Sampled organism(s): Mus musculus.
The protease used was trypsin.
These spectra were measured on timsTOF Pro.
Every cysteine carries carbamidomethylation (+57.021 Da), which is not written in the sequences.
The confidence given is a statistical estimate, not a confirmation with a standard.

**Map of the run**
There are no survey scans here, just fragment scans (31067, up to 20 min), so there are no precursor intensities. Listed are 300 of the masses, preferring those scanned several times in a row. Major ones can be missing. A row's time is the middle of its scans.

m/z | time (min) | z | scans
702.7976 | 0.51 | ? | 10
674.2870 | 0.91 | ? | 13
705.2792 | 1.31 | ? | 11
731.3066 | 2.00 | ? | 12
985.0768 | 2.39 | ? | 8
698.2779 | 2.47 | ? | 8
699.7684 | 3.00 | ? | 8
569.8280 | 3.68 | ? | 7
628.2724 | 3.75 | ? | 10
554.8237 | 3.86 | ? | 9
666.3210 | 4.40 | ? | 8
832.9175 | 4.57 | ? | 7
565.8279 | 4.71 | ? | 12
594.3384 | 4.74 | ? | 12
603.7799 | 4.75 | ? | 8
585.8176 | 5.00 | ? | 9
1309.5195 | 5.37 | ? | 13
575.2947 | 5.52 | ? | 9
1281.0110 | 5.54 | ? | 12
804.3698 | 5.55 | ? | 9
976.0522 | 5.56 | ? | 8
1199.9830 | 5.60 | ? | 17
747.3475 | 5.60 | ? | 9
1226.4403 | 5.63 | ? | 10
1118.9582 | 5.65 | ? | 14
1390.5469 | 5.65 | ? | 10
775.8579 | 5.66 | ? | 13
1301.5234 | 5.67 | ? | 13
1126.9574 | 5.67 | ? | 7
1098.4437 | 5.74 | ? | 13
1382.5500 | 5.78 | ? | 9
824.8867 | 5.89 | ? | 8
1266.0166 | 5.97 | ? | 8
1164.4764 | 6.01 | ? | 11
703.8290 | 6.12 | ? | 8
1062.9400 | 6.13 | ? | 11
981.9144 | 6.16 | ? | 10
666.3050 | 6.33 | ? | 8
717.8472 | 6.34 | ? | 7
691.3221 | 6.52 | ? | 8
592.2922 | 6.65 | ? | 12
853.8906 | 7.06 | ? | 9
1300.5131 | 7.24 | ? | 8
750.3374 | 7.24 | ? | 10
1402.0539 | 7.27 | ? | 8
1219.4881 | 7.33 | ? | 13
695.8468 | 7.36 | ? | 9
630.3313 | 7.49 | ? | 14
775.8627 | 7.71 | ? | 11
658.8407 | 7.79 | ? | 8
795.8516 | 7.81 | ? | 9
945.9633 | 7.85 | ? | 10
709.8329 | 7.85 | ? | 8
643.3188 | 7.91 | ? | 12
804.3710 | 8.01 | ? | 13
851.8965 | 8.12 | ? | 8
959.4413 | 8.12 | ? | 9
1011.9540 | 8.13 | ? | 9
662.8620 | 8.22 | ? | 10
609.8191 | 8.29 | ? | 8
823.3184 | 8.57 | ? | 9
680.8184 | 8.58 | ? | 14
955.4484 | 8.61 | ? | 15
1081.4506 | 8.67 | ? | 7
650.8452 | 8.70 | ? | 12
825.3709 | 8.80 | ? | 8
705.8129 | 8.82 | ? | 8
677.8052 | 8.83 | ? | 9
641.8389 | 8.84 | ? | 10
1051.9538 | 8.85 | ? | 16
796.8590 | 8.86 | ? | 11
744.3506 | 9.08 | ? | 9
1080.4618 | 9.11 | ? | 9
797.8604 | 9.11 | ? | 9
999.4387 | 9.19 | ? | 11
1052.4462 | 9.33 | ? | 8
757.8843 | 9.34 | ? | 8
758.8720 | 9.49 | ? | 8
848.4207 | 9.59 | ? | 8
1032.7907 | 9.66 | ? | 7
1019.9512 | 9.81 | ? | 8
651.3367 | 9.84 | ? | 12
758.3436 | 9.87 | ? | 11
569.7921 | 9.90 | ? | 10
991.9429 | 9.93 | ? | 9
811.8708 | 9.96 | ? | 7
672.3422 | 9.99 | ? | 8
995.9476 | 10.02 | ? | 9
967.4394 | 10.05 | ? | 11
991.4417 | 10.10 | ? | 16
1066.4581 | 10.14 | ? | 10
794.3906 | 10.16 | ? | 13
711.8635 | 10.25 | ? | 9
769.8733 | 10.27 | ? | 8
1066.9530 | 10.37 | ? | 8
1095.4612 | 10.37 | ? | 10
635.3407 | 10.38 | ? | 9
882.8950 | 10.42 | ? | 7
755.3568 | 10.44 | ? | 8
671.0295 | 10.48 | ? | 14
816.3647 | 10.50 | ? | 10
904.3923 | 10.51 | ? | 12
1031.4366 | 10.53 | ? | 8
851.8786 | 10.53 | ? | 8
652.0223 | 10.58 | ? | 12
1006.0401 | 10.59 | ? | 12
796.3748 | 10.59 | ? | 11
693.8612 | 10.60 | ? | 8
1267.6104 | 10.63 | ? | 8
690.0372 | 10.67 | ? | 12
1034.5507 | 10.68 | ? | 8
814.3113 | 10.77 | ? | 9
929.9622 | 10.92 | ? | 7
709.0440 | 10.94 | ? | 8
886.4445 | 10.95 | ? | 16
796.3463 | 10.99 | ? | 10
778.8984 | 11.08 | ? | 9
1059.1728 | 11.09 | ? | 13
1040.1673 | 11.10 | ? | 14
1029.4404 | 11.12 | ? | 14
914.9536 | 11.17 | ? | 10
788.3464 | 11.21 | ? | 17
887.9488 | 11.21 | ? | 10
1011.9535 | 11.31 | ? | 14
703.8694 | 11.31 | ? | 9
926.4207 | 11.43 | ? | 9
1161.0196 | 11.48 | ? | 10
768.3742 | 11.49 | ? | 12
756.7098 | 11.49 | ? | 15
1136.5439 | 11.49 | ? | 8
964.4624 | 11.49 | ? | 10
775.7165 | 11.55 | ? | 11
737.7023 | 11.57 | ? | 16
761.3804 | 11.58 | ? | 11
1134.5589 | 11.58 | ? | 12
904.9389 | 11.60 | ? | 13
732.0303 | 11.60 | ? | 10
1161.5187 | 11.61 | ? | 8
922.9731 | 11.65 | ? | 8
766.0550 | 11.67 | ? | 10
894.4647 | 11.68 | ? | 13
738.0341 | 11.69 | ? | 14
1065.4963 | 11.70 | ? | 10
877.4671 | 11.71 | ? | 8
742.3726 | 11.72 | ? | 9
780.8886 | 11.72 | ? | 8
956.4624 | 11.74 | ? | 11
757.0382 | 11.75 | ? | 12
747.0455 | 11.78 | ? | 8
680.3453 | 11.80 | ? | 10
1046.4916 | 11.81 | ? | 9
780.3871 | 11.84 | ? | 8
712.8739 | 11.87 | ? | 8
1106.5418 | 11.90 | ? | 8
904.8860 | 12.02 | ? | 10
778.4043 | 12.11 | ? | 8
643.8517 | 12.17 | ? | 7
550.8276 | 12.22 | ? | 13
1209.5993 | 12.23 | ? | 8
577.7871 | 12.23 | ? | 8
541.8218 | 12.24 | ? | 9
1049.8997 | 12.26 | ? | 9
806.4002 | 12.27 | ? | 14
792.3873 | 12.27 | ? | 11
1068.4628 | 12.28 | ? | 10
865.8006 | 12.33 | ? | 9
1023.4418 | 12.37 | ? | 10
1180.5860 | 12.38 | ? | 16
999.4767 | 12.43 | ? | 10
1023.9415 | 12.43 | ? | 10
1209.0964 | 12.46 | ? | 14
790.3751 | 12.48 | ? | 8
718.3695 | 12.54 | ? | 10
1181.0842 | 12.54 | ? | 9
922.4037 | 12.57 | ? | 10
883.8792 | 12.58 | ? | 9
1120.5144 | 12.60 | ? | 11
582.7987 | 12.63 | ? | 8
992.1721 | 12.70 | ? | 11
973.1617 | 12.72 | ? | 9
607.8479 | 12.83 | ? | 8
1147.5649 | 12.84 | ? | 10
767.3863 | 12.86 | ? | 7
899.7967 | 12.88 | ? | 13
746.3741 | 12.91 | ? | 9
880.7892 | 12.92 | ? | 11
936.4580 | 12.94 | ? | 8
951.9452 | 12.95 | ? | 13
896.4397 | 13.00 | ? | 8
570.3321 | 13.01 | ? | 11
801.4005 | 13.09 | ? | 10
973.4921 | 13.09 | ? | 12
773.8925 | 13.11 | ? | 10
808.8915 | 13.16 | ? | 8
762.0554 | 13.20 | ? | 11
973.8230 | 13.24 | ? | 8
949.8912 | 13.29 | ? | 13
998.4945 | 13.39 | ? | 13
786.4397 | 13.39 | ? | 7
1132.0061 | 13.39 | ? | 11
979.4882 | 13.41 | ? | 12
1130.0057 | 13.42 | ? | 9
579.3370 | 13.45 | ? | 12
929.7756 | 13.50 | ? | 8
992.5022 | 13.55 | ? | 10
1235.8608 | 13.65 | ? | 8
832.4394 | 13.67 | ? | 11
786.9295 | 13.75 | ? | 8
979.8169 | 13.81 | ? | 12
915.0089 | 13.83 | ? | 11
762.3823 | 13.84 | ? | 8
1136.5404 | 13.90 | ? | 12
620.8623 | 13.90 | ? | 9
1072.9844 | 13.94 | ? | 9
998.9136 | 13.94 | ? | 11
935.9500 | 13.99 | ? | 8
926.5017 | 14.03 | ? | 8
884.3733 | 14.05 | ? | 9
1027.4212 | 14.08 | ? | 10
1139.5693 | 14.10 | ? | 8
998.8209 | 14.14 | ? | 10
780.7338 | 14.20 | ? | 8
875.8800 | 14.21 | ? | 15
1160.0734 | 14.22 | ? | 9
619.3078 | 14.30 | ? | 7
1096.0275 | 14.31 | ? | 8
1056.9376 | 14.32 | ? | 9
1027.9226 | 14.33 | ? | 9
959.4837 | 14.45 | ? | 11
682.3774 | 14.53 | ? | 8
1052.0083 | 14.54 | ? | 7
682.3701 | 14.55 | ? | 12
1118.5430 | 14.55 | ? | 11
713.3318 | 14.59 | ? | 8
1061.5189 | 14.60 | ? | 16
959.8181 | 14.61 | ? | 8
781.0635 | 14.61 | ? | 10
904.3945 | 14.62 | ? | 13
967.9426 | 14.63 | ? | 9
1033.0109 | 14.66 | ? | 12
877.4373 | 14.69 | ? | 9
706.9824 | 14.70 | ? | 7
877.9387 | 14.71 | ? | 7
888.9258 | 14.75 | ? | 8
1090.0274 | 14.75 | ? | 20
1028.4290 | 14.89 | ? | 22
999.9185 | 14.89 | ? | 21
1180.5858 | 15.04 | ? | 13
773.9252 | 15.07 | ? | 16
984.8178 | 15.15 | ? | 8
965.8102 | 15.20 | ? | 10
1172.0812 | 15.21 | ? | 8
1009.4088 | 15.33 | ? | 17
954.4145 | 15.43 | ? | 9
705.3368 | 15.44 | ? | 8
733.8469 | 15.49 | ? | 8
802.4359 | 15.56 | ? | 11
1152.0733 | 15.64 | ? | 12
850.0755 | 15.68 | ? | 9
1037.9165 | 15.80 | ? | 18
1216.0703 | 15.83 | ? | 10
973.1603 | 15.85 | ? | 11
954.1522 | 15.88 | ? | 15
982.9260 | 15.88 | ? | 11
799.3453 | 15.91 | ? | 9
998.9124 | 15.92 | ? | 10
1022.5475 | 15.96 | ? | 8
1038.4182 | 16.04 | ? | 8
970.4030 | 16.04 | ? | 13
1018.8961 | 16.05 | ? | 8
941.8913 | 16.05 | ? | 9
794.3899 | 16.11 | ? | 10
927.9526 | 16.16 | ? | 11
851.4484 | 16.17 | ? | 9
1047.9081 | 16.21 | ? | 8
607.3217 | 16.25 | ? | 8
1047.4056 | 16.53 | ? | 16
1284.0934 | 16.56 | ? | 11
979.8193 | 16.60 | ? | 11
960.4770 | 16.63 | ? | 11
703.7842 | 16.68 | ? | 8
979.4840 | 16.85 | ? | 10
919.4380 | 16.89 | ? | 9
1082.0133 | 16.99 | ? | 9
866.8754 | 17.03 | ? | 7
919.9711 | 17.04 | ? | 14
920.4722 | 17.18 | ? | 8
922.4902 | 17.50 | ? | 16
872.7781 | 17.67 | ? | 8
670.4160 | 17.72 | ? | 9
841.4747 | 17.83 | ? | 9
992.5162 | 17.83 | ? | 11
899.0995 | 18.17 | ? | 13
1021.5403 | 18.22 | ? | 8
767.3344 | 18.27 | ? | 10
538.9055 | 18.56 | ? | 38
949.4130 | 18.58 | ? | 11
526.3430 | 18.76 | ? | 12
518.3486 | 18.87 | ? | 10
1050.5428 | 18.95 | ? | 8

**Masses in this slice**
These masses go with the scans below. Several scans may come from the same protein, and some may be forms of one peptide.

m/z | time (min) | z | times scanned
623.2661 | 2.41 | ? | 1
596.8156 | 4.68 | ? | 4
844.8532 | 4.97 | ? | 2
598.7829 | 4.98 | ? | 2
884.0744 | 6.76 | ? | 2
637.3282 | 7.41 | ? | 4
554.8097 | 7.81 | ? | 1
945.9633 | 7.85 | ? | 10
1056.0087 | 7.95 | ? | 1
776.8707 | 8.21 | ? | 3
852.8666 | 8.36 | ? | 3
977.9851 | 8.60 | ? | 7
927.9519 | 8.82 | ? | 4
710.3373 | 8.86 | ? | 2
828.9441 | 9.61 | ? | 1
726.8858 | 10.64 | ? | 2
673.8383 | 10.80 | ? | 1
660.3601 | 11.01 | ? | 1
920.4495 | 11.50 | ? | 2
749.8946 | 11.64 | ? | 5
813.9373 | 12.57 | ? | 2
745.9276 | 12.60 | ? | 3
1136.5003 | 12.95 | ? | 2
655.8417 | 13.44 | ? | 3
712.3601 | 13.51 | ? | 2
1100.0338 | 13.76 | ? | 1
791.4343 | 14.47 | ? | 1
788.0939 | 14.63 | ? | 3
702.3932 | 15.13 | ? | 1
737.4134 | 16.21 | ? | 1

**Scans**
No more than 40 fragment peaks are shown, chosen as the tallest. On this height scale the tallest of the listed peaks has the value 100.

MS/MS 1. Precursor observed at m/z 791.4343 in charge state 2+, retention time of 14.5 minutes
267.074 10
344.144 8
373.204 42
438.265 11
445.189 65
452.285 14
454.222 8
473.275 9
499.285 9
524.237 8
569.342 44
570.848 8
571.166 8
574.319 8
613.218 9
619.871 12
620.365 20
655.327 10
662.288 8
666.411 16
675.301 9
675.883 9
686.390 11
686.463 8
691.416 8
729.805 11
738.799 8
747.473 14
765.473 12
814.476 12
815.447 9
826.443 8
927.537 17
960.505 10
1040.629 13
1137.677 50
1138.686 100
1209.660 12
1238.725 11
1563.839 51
Suggested sequence: DVETPLLQITVPEK - strong, 90%
From: A disintegrin and metallopeptidase domain 3 (Adam3, F8VQ03)
Matched peaks: b3 344.144, y3 373.204, b4 445.189, internal PLLQ 452.285, b5-H2O 524.237, y10^2 569.342, y11^2 619.871, b6 655.327, internal PLLQIT 666.411, y12-NH3^2 675.883, y8 927.537, y9 1040.629, y10 1137.677, b11 1209.660, y11 1238.725

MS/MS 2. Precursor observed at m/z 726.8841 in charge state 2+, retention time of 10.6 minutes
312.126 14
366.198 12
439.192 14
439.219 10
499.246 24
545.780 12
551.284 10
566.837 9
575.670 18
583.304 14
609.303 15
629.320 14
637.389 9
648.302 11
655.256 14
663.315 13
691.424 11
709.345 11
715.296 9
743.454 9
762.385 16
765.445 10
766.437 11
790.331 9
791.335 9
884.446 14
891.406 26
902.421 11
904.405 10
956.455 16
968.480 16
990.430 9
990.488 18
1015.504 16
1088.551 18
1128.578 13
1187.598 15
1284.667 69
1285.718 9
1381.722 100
Suggested sequence: APPVVVEIENTER - strong, 90%
From: Sperm-associated antigen 17 (Spag17, Q5S003)
Matched peaks: internal PVVVEI 637.389, y5 648.302, y9 1088.551, y11 1284.667, y12 1381.722

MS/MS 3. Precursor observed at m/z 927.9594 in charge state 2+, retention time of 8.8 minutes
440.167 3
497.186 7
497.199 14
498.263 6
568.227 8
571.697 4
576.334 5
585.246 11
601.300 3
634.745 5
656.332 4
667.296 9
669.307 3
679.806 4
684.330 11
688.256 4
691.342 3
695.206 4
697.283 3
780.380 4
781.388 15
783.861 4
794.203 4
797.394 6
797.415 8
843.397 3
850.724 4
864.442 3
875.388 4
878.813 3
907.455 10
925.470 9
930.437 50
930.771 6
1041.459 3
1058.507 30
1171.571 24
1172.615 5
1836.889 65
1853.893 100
Suggested sequence: QQQEAVLQPEDIEAEK - weak, 60%
From: Sperm-associated antigen 17 (Spag17, Q5S003), if the peptide is right
Matched peaks: b4-NH3 497.199, b5-NH3 568.227, a6 656.332, b6-NH3 667.296, b6 684.330, b7-NH3 780.380, b7 797.415, b8-H2O 907.455, b8 925.470, y8 930.437, y9-NH3 1041.459, y9 1058.507, y10 1171.571

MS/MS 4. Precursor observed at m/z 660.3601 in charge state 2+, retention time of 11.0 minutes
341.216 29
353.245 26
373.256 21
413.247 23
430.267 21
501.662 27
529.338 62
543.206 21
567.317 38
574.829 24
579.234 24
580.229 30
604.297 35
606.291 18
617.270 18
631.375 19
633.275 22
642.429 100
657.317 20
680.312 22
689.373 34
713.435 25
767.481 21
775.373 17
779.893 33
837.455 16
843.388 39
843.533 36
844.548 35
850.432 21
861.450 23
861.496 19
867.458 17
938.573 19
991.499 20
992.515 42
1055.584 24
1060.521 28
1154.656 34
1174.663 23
Suggested sequence: FSENTVIVGVVR - strong, 90%
From: High affinity cAMP-specific and IBMX-insensitive 3',5'-cyclic phosphodiesterase 8A (Pde8a, O88502)
Matched peaks: y3 373.256, y4-NH3 413.247, y5 529.338, b5 579.234, y6 642.429, y9-H2O 938.573, y11-H2O 1154.656

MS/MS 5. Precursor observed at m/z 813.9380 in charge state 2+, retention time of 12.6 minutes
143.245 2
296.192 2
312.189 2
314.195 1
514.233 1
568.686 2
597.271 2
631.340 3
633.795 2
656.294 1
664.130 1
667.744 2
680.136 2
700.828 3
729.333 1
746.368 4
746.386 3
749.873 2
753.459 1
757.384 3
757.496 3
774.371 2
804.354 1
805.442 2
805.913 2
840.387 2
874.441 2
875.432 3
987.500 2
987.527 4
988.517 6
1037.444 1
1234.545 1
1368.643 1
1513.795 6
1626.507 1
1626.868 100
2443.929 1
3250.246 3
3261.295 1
Suggested sequence: IPTQSLLQDVTGQAR - strong, 90%
From: Sperm-associated antigen 17 (Spag17, Q5S003)
Matched peaks: b3 312.189, y6 631.340, y7 746.386, b7 753.459, p-NH3^2 805.442, y8 874.441, y9 987.527, y14 1513.795

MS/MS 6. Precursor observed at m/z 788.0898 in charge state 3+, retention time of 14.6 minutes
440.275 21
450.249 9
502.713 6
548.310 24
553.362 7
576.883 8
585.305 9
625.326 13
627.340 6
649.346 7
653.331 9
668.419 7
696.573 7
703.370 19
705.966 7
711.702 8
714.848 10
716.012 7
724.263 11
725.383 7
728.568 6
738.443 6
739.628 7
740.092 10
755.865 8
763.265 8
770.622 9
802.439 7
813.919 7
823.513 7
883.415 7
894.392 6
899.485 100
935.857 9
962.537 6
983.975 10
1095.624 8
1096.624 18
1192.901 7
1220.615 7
Suggested sequence: VINIINAAQENSPVPVTEALNR - strong, 90%
From: High affinity cAMP-specific and IBMX-insensitive 3',5'-cyclic phosphodiesterase 8A (Pde8a, O88502)
Matched peaks: y8^2 450.249, y10^2 548.310, b5 553.362, y5-NH3 585.305, y6 703.370, b7 738.443, y7 802.439, y8 899.485, y10 1095.624

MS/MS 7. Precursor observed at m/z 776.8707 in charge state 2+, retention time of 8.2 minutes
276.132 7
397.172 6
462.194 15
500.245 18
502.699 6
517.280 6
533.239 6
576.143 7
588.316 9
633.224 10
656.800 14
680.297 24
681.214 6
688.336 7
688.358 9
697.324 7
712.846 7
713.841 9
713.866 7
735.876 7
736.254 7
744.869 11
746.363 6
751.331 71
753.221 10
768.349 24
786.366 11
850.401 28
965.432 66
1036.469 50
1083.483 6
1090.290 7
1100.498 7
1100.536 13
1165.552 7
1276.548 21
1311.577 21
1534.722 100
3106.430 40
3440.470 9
Suggested sequence: QIFQADVAM(ox)GAETR - very strong, 99%
From: Unconventional myosin-VIIa (Myo7a, P97479)
Matched peaks: internal FQ 276.132, internal FQAD 462.194, b4-NH3 500.245, b4 517.280, b5 588.316, y6 680.297, y13^2 712.846, p-CH4SO^2 744.869, y7 751.331, p-NH3^2 768.349, y8 850.401, y9 965.432, y10 1036.469, y12 1311.577

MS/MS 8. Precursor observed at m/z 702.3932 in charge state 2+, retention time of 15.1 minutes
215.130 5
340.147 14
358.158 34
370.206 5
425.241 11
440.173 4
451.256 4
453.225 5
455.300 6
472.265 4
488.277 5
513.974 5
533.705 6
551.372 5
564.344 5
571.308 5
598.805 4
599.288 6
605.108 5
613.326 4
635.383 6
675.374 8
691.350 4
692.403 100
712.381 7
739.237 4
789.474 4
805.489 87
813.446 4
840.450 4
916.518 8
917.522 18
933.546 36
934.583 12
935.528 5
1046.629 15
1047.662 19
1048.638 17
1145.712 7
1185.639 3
Suggested sequence: EEVLQLGALIYR - very strong, 99%
From: Unconventional myosin-VIIa (Myo7a, P97479)
Matched peaks: b3-H2O 340.147, b3 358.158, internal QLGA 370.206, b4-H2O 453.225, y4 564.344, y5 635.383, y6-NH3 675.374, y6 692.403, b6 712.381, y7 805.489, b8 840.450, y8-NH3 916.518, y8 933.546, y9 1046.629

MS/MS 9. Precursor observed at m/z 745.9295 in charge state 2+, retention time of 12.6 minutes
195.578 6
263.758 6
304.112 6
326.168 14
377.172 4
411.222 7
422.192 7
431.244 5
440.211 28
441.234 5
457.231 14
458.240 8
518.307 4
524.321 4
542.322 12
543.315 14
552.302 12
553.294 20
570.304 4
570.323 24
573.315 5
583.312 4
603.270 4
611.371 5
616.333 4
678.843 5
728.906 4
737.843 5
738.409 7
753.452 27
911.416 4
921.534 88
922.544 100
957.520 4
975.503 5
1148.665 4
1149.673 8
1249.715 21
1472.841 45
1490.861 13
Suggested sequence: QLTNIPAPILEGPK - strong, 90%
From: Sperm-associated antigen 17 (Spag17, Q5S003)
Matched peaks: b3-NH3 326.168, b4-NH3 440.211, y5 543.315, b5-NH3 553.294, b5 570.323, b7 738.409, y7 753.452, y9 921.534, y9 isotope 922.544, y11 1148.665, y12 1249.715, p 1490.861

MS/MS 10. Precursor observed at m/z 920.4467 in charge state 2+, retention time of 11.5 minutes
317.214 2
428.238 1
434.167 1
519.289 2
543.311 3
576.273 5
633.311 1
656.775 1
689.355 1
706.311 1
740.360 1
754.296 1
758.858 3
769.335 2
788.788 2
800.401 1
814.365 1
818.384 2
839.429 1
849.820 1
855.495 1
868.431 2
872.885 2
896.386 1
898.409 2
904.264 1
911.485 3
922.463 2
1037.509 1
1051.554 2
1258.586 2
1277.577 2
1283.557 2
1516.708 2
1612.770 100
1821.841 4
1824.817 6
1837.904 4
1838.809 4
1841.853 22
Suggested sequence: VQPPAADMNQVIWDQK - weak, 60%
From: GLI pathogenesis-related 1 like 3 (Glipr1l3, A0A1W2P7V2), if the peptide is right
Matched peaks: y4 576.273, y5 689.355, y10-H2O 1258.586, y14 1612.770

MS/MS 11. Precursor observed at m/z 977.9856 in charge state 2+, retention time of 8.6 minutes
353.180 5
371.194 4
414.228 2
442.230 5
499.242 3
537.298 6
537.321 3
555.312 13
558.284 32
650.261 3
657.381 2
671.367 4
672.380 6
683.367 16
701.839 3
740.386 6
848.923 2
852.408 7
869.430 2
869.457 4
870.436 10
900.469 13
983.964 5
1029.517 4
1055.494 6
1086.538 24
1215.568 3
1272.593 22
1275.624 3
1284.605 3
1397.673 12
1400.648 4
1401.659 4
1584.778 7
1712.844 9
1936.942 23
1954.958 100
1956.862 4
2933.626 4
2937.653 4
Suggested sequence: ELQALQGEGETQLPEGQK - very strong, 99%
From: Unconventional myosin-VIIa (Myo7a, P97479)
Matched peaks: b3-H2O 353.180, b3 371.194, a4 414.228, b4 442.230, b5-H2O 537.298, b5 555.312, y5 558.284, y6 671.367, b6 683.367, b7 740.386, b8-NH3 852.408, b8 869.430, y8 900.469, y9 1029.517, b10 1055.494, y10 1086.538, y11 1215.568, y12 1272.593, b12 1284.605, b13 1397.673, y13 1400.648, y13 isotope 1401.659, y15 1584.778, y16 1712.844, p 1954.958

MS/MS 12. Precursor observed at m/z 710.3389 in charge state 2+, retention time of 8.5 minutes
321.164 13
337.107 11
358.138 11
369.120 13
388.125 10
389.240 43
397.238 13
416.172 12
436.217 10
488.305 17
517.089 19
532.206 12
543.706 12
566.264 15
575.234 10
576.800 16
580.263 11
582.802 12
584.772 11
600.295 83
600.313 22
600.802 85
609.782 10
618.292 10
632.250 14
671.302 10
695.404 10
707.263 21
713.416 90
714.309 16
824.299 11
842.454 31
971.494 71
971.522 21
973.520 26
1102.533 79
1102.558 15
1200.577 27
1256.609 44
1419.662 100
Suggested sequence: YGPMEEPQVIEK - very strong, 99%
From: Phospholipid hydroperoxide glutathione peroxidase GPX4 (Gpx4, O70325)
Matched peaks: internal PME 358.138, y3 389.240, y4 488.305, y10^2 600.295, y10^2 isotope 600.802, y6-H2O 695.404, b6 707.263, y6 713.416, y7 842.454, y8 971.494, y9 1102.533, y11 1256.609, p 1419.662

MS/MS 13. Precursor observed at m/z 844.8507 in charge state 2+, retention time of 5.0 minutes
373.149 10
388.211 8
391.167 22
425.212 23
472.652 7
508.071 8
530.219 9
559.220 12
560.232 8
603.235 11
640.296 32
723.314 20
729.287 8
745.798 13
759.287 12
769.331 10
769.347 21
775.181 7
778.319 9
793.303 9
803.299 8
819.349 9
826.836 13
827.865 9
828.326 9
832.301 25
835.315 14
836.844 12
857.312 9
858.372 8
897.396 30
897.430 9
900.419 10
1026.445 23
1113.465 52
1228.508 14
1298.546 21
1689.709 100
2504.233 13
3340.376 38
Suggested sequence: ENFANSEQESQSYR - very strong, 99%
From: A disintegrin and metallopeptidase domain 3 (Adam3, F8VQ03)
Matched peaks: b3-H2O 373.149, b3 391.167, y3 425.212, b5-NH3 559.220, y5 640.296, y12^2 723.314, y6 769.347, y7 897.396, y8 1026.445, y9 1113.465, y11 1298.546

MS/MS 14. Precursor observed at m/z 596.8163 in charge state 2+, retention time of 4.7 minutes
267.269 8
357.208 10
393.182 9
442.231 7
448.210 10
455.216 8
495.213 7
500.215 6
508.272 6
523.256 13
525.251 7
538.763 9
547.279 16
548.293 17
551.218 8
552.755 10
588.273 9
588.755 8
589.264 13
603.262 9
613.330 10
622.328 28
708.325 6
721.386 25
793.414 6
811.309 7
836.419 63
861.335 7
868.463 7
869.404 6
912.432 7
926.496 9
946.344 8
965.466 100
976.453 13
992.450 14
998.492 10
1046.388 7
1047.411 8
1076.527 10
Suggested sequence: VKEDVVNYAR - very strong, 99%
From: Unconventional myosin-VIIa (Myo7a, P97479)
Matched peaks: b3 357.208, b4-NH3 455.216, y4 523.256, y9-NH3^2 538.763, y9^2 547.279, y5 622.328, y6 721.386, y7 836.419, y8 965.466, y9-NH3 1076.527

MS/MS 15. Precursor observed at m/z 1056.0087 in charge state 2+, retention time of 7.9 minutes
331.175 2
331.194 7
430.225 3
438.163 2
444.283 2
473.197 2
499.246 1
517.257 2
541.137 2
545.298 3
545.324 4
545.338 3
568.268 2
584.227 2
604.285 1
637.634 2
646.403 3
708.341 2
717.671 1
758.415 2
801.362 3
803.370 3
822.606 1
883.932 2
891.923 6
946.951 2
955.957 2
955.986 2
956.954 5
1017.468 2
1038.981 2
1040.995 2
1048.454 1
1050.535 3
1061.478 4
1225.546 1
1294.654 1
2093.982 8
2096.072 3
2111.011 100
Suggested sequence: SLQTSSSQNQYENVTISPK - very strong, 99%
From: Sperm-associated antigen 17 (Spag17, Q5S003)
Matched peaks: y3 331.194, b4 430.225, y4 444.283, b5-H2O 499.246, b5 517.257, y5 545.324, b6 604.285, b8-H2O 801.362, y16^2 891.923, y17-H2O^2 946.951, y17^2 955.957, y9 1050.535, b10 1061.478, p 2111.011

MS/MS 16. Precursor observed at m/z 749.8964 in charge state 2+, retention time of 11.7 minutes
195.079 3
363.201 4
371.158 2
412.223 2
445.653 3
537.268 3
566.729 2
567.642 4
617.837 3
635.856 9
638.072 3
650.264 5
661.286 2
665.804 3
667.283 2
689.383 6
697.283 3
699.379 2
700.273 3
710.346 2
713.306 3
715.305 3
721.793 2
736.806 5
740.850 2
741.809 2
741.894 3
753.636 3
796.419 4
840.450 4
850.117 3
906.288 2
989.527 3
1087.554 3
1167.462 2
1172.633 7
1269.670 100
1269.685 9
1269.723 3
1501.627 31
Suggested sequence: TQPPSWLELQATK - strong, 90%
From: Unconventional myosin-VIIa (Myo7a, P97479)
Matched peaks: y6 689.383, y12^2 699.379, y10 1172.633, y11 1269.685

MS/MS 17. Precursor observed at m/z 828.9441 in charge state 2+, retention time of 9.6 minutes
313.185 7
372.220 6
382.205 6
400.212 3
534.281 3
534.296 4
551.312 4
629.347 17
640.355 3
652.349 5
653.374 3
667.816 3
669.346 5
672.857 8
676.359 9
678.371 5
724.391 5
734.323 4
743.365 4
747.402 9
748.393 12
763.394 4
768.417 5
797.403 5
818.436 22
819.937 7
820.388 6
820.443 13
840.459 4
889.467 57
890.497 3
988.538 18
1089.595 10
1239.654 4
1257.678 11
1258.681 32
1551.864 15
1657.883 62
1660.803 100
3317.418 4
Suggested sequence: LAGASPATVAAAAAVGSGSK - strong, 90%
From: Protein flightless-1 homolog (Flii, Q9JJ28)
Matched peaks: b4 313.185, a5 372.220, b5-H2O 382.205, b5 400.212, y6 534.281, y15^2 629.347, b8 669.346, y16^2 672.857, y8 676.359, y9 747.402, y19-H2O^2 763.394, b9 768.417, y10 818.436, p-H2O^2 819.937, p-NH3^2 820.443, y11 889.467, y12 988.538, y13 1089.595, y15-H2O 1239.654, y15 1257.678

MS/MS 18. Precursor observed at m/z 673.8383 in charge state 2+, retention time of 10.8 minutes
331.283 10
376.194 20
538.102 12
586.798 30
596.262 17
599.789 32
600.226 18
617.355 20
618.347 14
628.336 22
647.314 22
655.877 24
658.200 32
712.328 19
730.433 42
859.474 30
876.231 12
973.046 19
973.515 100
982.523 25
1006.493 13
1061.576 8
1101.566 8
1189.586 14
Suggested sequence: SASQNEIEDLIK - strong, 90%
From: Sperm-associated antigen 17 (Spag17, Q5S003)
Matched peaks: b6-NH3 600.226, y5 617.355, b7-H2O 712.328, y6 730.433, y7 859.474, y8 973.515, y9 1101.566

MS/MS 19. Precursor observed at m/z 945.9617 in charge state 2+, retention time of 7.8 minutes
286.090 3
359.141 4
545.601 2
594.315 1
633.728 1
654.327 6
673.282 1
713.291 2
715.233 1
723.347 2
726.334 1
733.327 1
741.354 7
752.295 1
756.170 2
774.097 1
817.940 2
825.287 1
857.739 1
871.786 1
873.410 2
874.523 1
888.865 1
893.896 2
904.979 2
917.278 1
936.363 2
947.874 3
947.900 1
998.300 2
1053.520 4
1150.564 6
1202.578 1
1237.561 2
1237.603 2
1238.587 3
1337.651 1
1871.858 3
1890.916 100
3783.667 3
Suggested sequence: CPTPVVSPPSTNPPSEPK - strong, 90%
From: Lymphocyte antigen 6K (Ly6k, Q9CWP4)
Matched peaks: b3 359.141, b6 654.327, b7-H2O 723.347, b7 741.354, y10 1053.520, y11 1150.564, b12 1237.603, p 1890.916

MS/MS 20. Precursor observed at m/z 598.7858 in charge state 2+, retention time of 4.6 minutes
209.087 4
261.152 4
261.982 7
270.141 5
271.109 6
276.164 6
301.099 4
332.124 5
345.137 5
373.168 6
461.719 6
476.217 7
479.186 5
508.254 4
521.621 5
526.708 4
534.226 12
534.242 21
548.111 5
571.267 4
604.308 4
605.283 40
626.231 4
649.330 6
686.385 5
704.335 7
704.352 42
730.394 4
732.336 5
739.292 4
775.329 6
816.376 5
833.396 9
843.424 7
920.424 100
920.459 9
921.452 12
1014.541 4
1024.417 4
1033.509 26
Suggested sequence: YLSEVASGENK - very strong, 99%
From: 14-3-3 protein beta/alpha (Ywhab, Q9CQV8)
Matched peaks: y2 261.152, internal ASGE 345.137, y3-NH3 373.168, y10-H2O^2 508.254, y5 534.242, y6 605.283, y7 704.352, y8-NH3 816.376, y8 833.396, y9 920.424, y10 1033.509

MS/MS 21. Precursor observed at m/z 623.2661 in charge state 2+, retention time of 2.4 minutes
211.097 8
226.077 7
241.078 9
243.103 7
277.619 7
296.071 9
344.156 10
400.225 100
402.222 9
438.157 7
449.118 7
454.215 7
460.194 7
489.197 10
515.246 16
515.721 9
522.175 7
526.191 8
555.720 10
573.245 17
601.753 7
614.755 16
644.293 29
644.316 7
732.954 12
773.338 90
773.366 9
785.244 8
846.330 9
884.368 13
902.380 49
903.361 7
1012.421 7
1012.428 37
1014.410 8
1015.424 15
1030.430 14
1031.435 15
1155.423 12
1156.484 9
Suggested sequence: TNQEEEDPGAR - very strong, 99%
From: Isoform 2 of Butyrophilin-like protein 10 (Btnl10, Q9JK39-2)
Matched peaks: b3 344.156, y4 400.225, y5 515.246, y9^2 515.721, p-NH3^2 614.755, y6 644.293, y7 773.338, y8-H2O 884.368, y8 902.380, y9-H2O 1012.428, y9 1030.430, y9 isotope 1031.435

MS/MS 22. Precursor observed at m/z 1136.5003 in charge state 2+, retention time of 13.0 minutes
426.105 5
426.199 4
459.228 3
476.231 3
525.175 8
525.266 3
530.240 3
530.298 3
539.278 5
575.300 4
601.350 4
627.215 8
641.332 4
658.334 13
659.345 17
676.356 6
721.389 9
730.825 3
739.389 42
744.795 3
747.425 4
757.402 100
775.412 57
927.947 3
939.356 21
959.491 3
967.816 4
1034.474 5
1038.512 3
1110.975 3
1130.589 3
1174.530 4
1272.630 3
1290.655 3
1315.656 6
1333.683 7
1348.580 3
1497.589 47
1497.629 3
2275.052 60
Suggested sequence: LEQIYECTDTEDVCIVER - weak, 60%
From: WD repeat domain phosphoinositide-interacting protein 2 (Wipi2, Q80W47), if the peptide is right
Matched peaks: y5-H2O 658.334, y5 676.356, y6-H2O 757.402, y6 775.412, b12 1497.589

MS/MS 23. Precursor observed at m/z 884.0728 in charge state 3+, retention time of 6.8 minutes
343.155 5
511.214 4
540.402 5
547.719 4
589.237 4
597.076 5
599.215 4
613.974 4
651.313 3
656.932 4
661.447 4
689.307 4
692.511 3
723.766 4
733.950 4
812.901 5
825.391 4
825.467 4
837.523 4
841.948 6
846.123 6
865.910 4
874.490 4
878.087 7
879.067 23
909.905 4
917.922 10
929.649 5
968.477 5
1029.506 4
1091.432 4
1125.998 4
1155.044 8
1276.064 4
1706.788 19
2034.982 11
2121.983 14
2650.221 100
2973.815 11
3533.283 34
Suggested sequence: LNDGESTVQGNSM(ox)LEDRPTSNLEK - strong, 90%
From: Unconventional myosin-VIIa (Myo7a, P97479)
Matched peaks: b3 343.155, b5-H2O 511.214, b6-NH3 599.215, y14^2 825.391, p-H2O^3 878.087, y16^2 917.922, y20^2 1125.998, y15 1706.788, y18 2034.982, y19 2121.983

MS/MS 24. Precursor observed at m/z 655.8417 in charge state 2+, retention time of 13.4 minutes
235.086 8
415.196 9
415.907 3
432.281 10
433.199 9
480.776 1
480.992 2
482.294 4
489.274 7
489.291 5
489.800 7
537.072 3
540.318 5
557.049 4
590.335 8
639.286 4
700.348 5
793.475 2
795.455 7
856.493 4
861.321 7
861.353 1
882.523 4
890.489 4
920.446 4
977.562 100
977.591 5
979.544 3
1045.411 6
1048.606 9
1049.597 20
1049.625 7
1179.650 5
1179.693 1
Suggested sequence: MMAPSFTLATIK - strong, 90%
From: Unconventional myosin-VIIa (Myo7a, P97479)
Matched peaks: y4 432.281, y9-NH3^2 480.776, y9^2 489.291, y11^2 590.335, y7 793.475, y9 977.562, y10 1048.606, y11 1179.650

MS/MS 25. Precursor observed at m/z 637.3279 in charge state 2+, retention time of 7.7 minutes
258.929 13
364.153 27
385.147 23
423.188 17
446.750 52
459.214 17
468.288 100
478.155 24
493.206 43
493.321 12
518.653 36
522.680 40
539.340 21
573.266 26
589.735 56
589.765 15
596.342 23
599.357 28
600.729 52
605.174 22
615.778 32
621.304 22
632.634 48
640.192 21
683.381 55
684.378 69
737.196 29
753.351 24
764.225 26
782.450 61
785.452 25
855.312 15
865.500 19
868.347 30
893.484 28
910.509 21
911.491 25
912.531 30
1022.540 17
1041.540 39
Suggested sequence: SFEQVSGAPVPR - very strong, 99%
From: Hyccin (Hycc1, Q6P9N1)
Matched peaks: b3 364.153, y9-H2O^2 446.750, y4 468.288, y5 539.340, b5-H2O 573.266, y6 596.342, y7 683.381, y8 782.450, y9-NH3 893.484, y9 910.509, y10-NH3 1022.540

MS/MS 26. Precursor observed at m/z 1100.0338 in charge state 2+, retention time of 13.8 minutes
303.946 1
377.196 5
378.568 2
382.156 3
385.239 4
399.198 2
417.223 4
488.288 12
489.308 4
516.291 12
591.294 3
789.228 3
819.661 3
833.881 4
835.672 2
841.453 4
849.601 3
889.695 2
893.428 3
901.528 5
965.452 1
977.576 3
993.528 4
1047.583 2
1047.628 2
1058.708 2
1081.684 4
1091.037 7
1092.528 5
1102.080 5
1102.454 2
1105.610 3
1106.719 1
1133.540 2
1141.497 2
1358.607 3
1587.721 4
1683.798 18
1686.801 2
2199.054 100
Suggested sequence: LMTAVPDLYSDSTLTVDTEK - strong, 90%
From: Sperm-associated antigen 17 (Spag17, Q5S003)
Matched peaks: y3 377.196, b4-H2O 399.198, b4 417.223, a5 488.288, b5 516.291, y5 591.294, y15-NH3^2 833.881, b8 841.453, y9 993.528, p-H2O^2 1091.037, y12 1358.607, y15 1683.798

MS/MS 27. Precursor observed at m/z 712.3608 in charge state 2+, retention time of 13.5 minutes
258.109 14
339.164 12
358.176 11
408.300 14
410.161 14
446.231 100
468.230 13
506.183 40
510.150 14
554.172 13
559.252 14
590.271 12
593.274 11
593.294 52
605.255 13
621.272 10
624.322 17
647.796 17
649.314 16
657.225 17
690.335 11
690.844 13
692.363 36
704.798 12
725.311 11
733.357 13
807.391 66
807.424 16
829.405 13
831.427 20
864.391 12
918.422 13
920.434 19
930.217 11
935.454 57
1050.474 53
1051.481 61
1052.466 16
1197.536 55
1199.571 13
Suggested sequence: LLFDQDVFPSSR - very strong, 99%
From: Isoform 2 of Butyrophilin-like protein 10 (Btnl10, Q9JK39-2)
Matched peaks: y4 446.231, y8^2 468.230, internal FDQD 506.183, y10-H2O^2 590.271, y5 593.294, y6 692.363, y7 807.391, b7 831.427, y8-NH3 918.422, y8 935.454, y9 1050.474, y9 isotope 1051.481, y10 1197.536

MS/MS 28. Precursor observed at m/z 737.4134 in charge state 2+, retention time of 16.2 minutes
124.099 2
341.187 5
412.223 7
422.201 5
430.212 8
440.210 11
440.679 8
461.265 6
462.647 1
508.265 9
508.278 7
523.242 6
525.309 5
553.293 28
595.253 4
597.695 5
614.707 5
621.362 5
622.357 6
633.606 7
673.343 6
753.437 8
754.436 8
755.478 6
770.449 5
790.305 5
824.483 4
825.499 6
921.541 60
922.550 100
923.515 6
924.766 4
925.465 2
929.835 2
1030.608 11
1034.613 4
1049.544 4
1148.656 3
Against scan 9, this peptide measures about 17.03 Da lighter. Recurring here: that scan's y7, y9 and y11. Moved by the same mass: scan 9's b5 to 553.293.
Suggested sequence: (pyro)-QLTNIPAPILEGPK - strong, 90%
From: Sperm-associated antigen 17 (Spag17, Q5S003)
Matched peaks: b4-H2O 422.201, b4 440.210, y9^2 461.265, b5 553.293, y7 753.437, y8 824.483, y9 921.541, y10 1034.613, y11 1148.656

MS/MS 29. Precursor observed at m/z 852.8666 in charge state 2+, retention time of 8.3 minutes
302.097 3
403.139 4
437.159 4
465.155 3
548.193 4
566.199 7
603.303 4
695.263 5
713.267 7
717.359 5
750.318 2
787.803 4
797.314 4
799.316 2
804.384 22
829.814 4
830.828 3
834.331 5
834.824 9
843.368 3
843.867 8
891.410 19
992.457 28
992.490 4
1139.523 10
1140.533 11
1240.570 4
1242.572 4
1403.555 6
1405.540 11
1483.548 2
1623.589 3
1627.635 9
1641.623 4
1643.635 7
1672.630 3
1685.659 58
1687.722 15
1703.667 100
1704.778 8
Suggested sequence: GDEYTFTSSNAEDIR - very strong, 99%
From: Unconventional myosin-VIIa (Myo7a, P97479)
Matched peaks: b3 302.097, b4 465.155, b5-H2O 548.193, b5 566.199, y5 603.303, b6-H2O 695.263, b6 713.267, y6 717.359, y7 804.384, p-H2O^2 843.867, y8 891.410, y9 992.457, y10 1139.523, y10 isotope 1140.533, y11 1240.570

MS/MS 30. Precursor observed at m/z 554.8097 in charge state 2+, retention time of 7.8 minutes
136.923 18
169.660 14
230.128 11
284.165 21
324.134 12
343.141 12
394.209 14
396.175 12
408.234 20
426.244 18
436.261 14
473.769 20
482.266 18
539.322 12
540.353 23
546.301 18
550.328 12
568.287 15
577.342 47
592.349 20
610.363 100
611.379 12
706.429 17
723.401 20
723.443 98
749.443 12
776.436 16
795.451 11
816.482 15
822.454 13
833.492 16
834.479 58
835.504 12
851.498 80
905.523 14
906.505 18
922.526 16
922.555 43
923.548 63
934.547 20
Suggested sequence: WAQLAIAAHK - very strong, 99%
From: Unconventional myosin-VIIa (Myo7a, P97479)
Matched peaks: a2 230.128, y2 284.165, y4-H2O 408.234, y4 426.244, y5 539.322, p-NH3^2 546.301, y6 610.363, y7-NH3 706.429, y7 723.443, y8-NH3 834.479, y8 851.498, y9-NH3 905.523, y9 922.555

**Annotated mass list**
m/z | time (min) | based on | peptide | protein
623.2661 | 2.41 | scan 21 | TNQEEEDPGAR | Btnl10
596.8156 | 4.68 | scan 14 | VKEDVVNYAR | Myo7a
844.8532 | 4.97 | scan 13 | ENFANSEQESQSYR | Adam3
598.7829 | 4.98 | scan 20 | YLSEVASGENK | Ywhab
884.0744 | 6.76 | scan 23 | LNDGESTVQGNSM(ox)LEDRPTSNLEK | Myo7a
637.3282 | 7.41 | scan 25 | SFEQVSGAPVPR | Hycc1
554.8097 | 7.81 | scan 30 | WAQLAIAAHK | Myo7a
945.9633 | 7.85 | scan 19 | CPTPVVSPPSTNPPSEPK | Ly6k
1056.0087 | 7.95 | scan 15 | SLQTSSSQNQYENVTISPK | Spag17
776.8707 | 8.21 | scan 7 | QIFQADVAM(ox)GAETR | Myo7a
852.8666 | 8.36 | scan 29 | GDEYTFTSSNAEDIR | Myo7a
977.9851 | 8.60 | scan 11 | ELQALQGEGETQLPEGQK | Myo7a
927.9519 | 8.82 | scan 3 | QQQEAVLQPEDIEAEK (uncertain) | Spag17, if the peptide is right
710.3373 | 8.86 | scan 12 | YGPMEEPQVIEK | Gpx4
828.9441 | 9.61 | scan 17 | LAGASPATVAAAAAVGSGSK | Flii
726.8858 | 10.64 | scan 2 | APPVVVEIENTER | Spag17
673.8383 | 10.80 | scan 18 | SASQNEIEDLIK | Spag17
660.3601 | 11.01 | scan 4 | FSENTVIVGVVR | Pde8a
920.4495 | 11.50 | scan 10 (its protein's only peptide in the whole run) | VQPPAADMNQVIWDQK (uncertain) | Glipr1l3, if the peptide is right (rests on one peptide)
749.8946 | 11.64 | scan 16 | TQPPSWLELQATK | Myo7a
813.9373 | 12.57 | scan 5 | IPTQSLLQDVTGQAR | Spag17
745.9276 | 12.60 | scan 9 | QLTNIPAPILEGPK | Spag17
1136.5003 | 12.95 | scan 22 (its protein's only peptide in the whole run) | LEQIYECTDTEDVCIVER (uncertain) | Wipi2, if the peptide is right (rests on one peptide)
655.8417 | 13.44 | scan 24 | MMAPSFTLATIK | Myo7a
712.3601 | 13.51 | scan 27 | LLFDQDVFPSSR | Btnl10
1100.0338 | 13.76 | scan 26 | LMTAVPDLYSDSTLTVDTEK | Spag17
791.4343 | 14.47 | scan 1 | DVETPLLQITVPEK | Adam3
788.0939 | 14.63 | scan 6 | VINIINAAQENSPVPVTEALNR | Pde8a
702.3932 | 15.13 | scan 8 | EEVLQLGALIYR | Myo7a
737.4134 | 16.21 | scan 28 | (pyro)-QLTNIPAPILEGPK | Spag17

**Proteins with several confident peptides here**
- Scans 1 and 13: 2 peptides of A disintegrin and metallopeptidase domain 3 (Adam3, F8VQ03). These scans cover residues 20-33 and 158-171 of its 822 residues.
- Scans 2, 5, 9, 15, 18, 26 and 28: 6 peptides of Sperm-associated antigen 17 (Spag17, Q5S003). These scans cover residues 659-671, 1767-1780, 1964-1983, 2015-2033, 2067-2078 and 2108-2122 of its 2320 residues. Scan 3 may belong here too.
- Scans 4 and 6: 2 peptides of High affinity cAMP-specific and IBMX-insensitive 3',5'-cyclic phosphodiesterase 8A (Pde8a, O88502). These scans cover residues 148-159 and 392-413 of its 823 residues.
- Scans 7, 8, 11, 14, 16, 23, 24, 29 and 30: 9 peptides of Unconventional myosin-VIIa (Myo7a, P97479). These scans cover residues 591-604, 1086-1103, 1130-1153, 1241-1253, 1431-1440, 1454-1463, 1565-1591 and 2032-2043 of its 2215 residues.
- Scans 21 and 27: 2 peptides of Isoform 2 of Butyrophilin-like protein 10 (Btnl10, Q9JK39-2). These scans cover residues 283-293 and 326-337 of its 492 residues.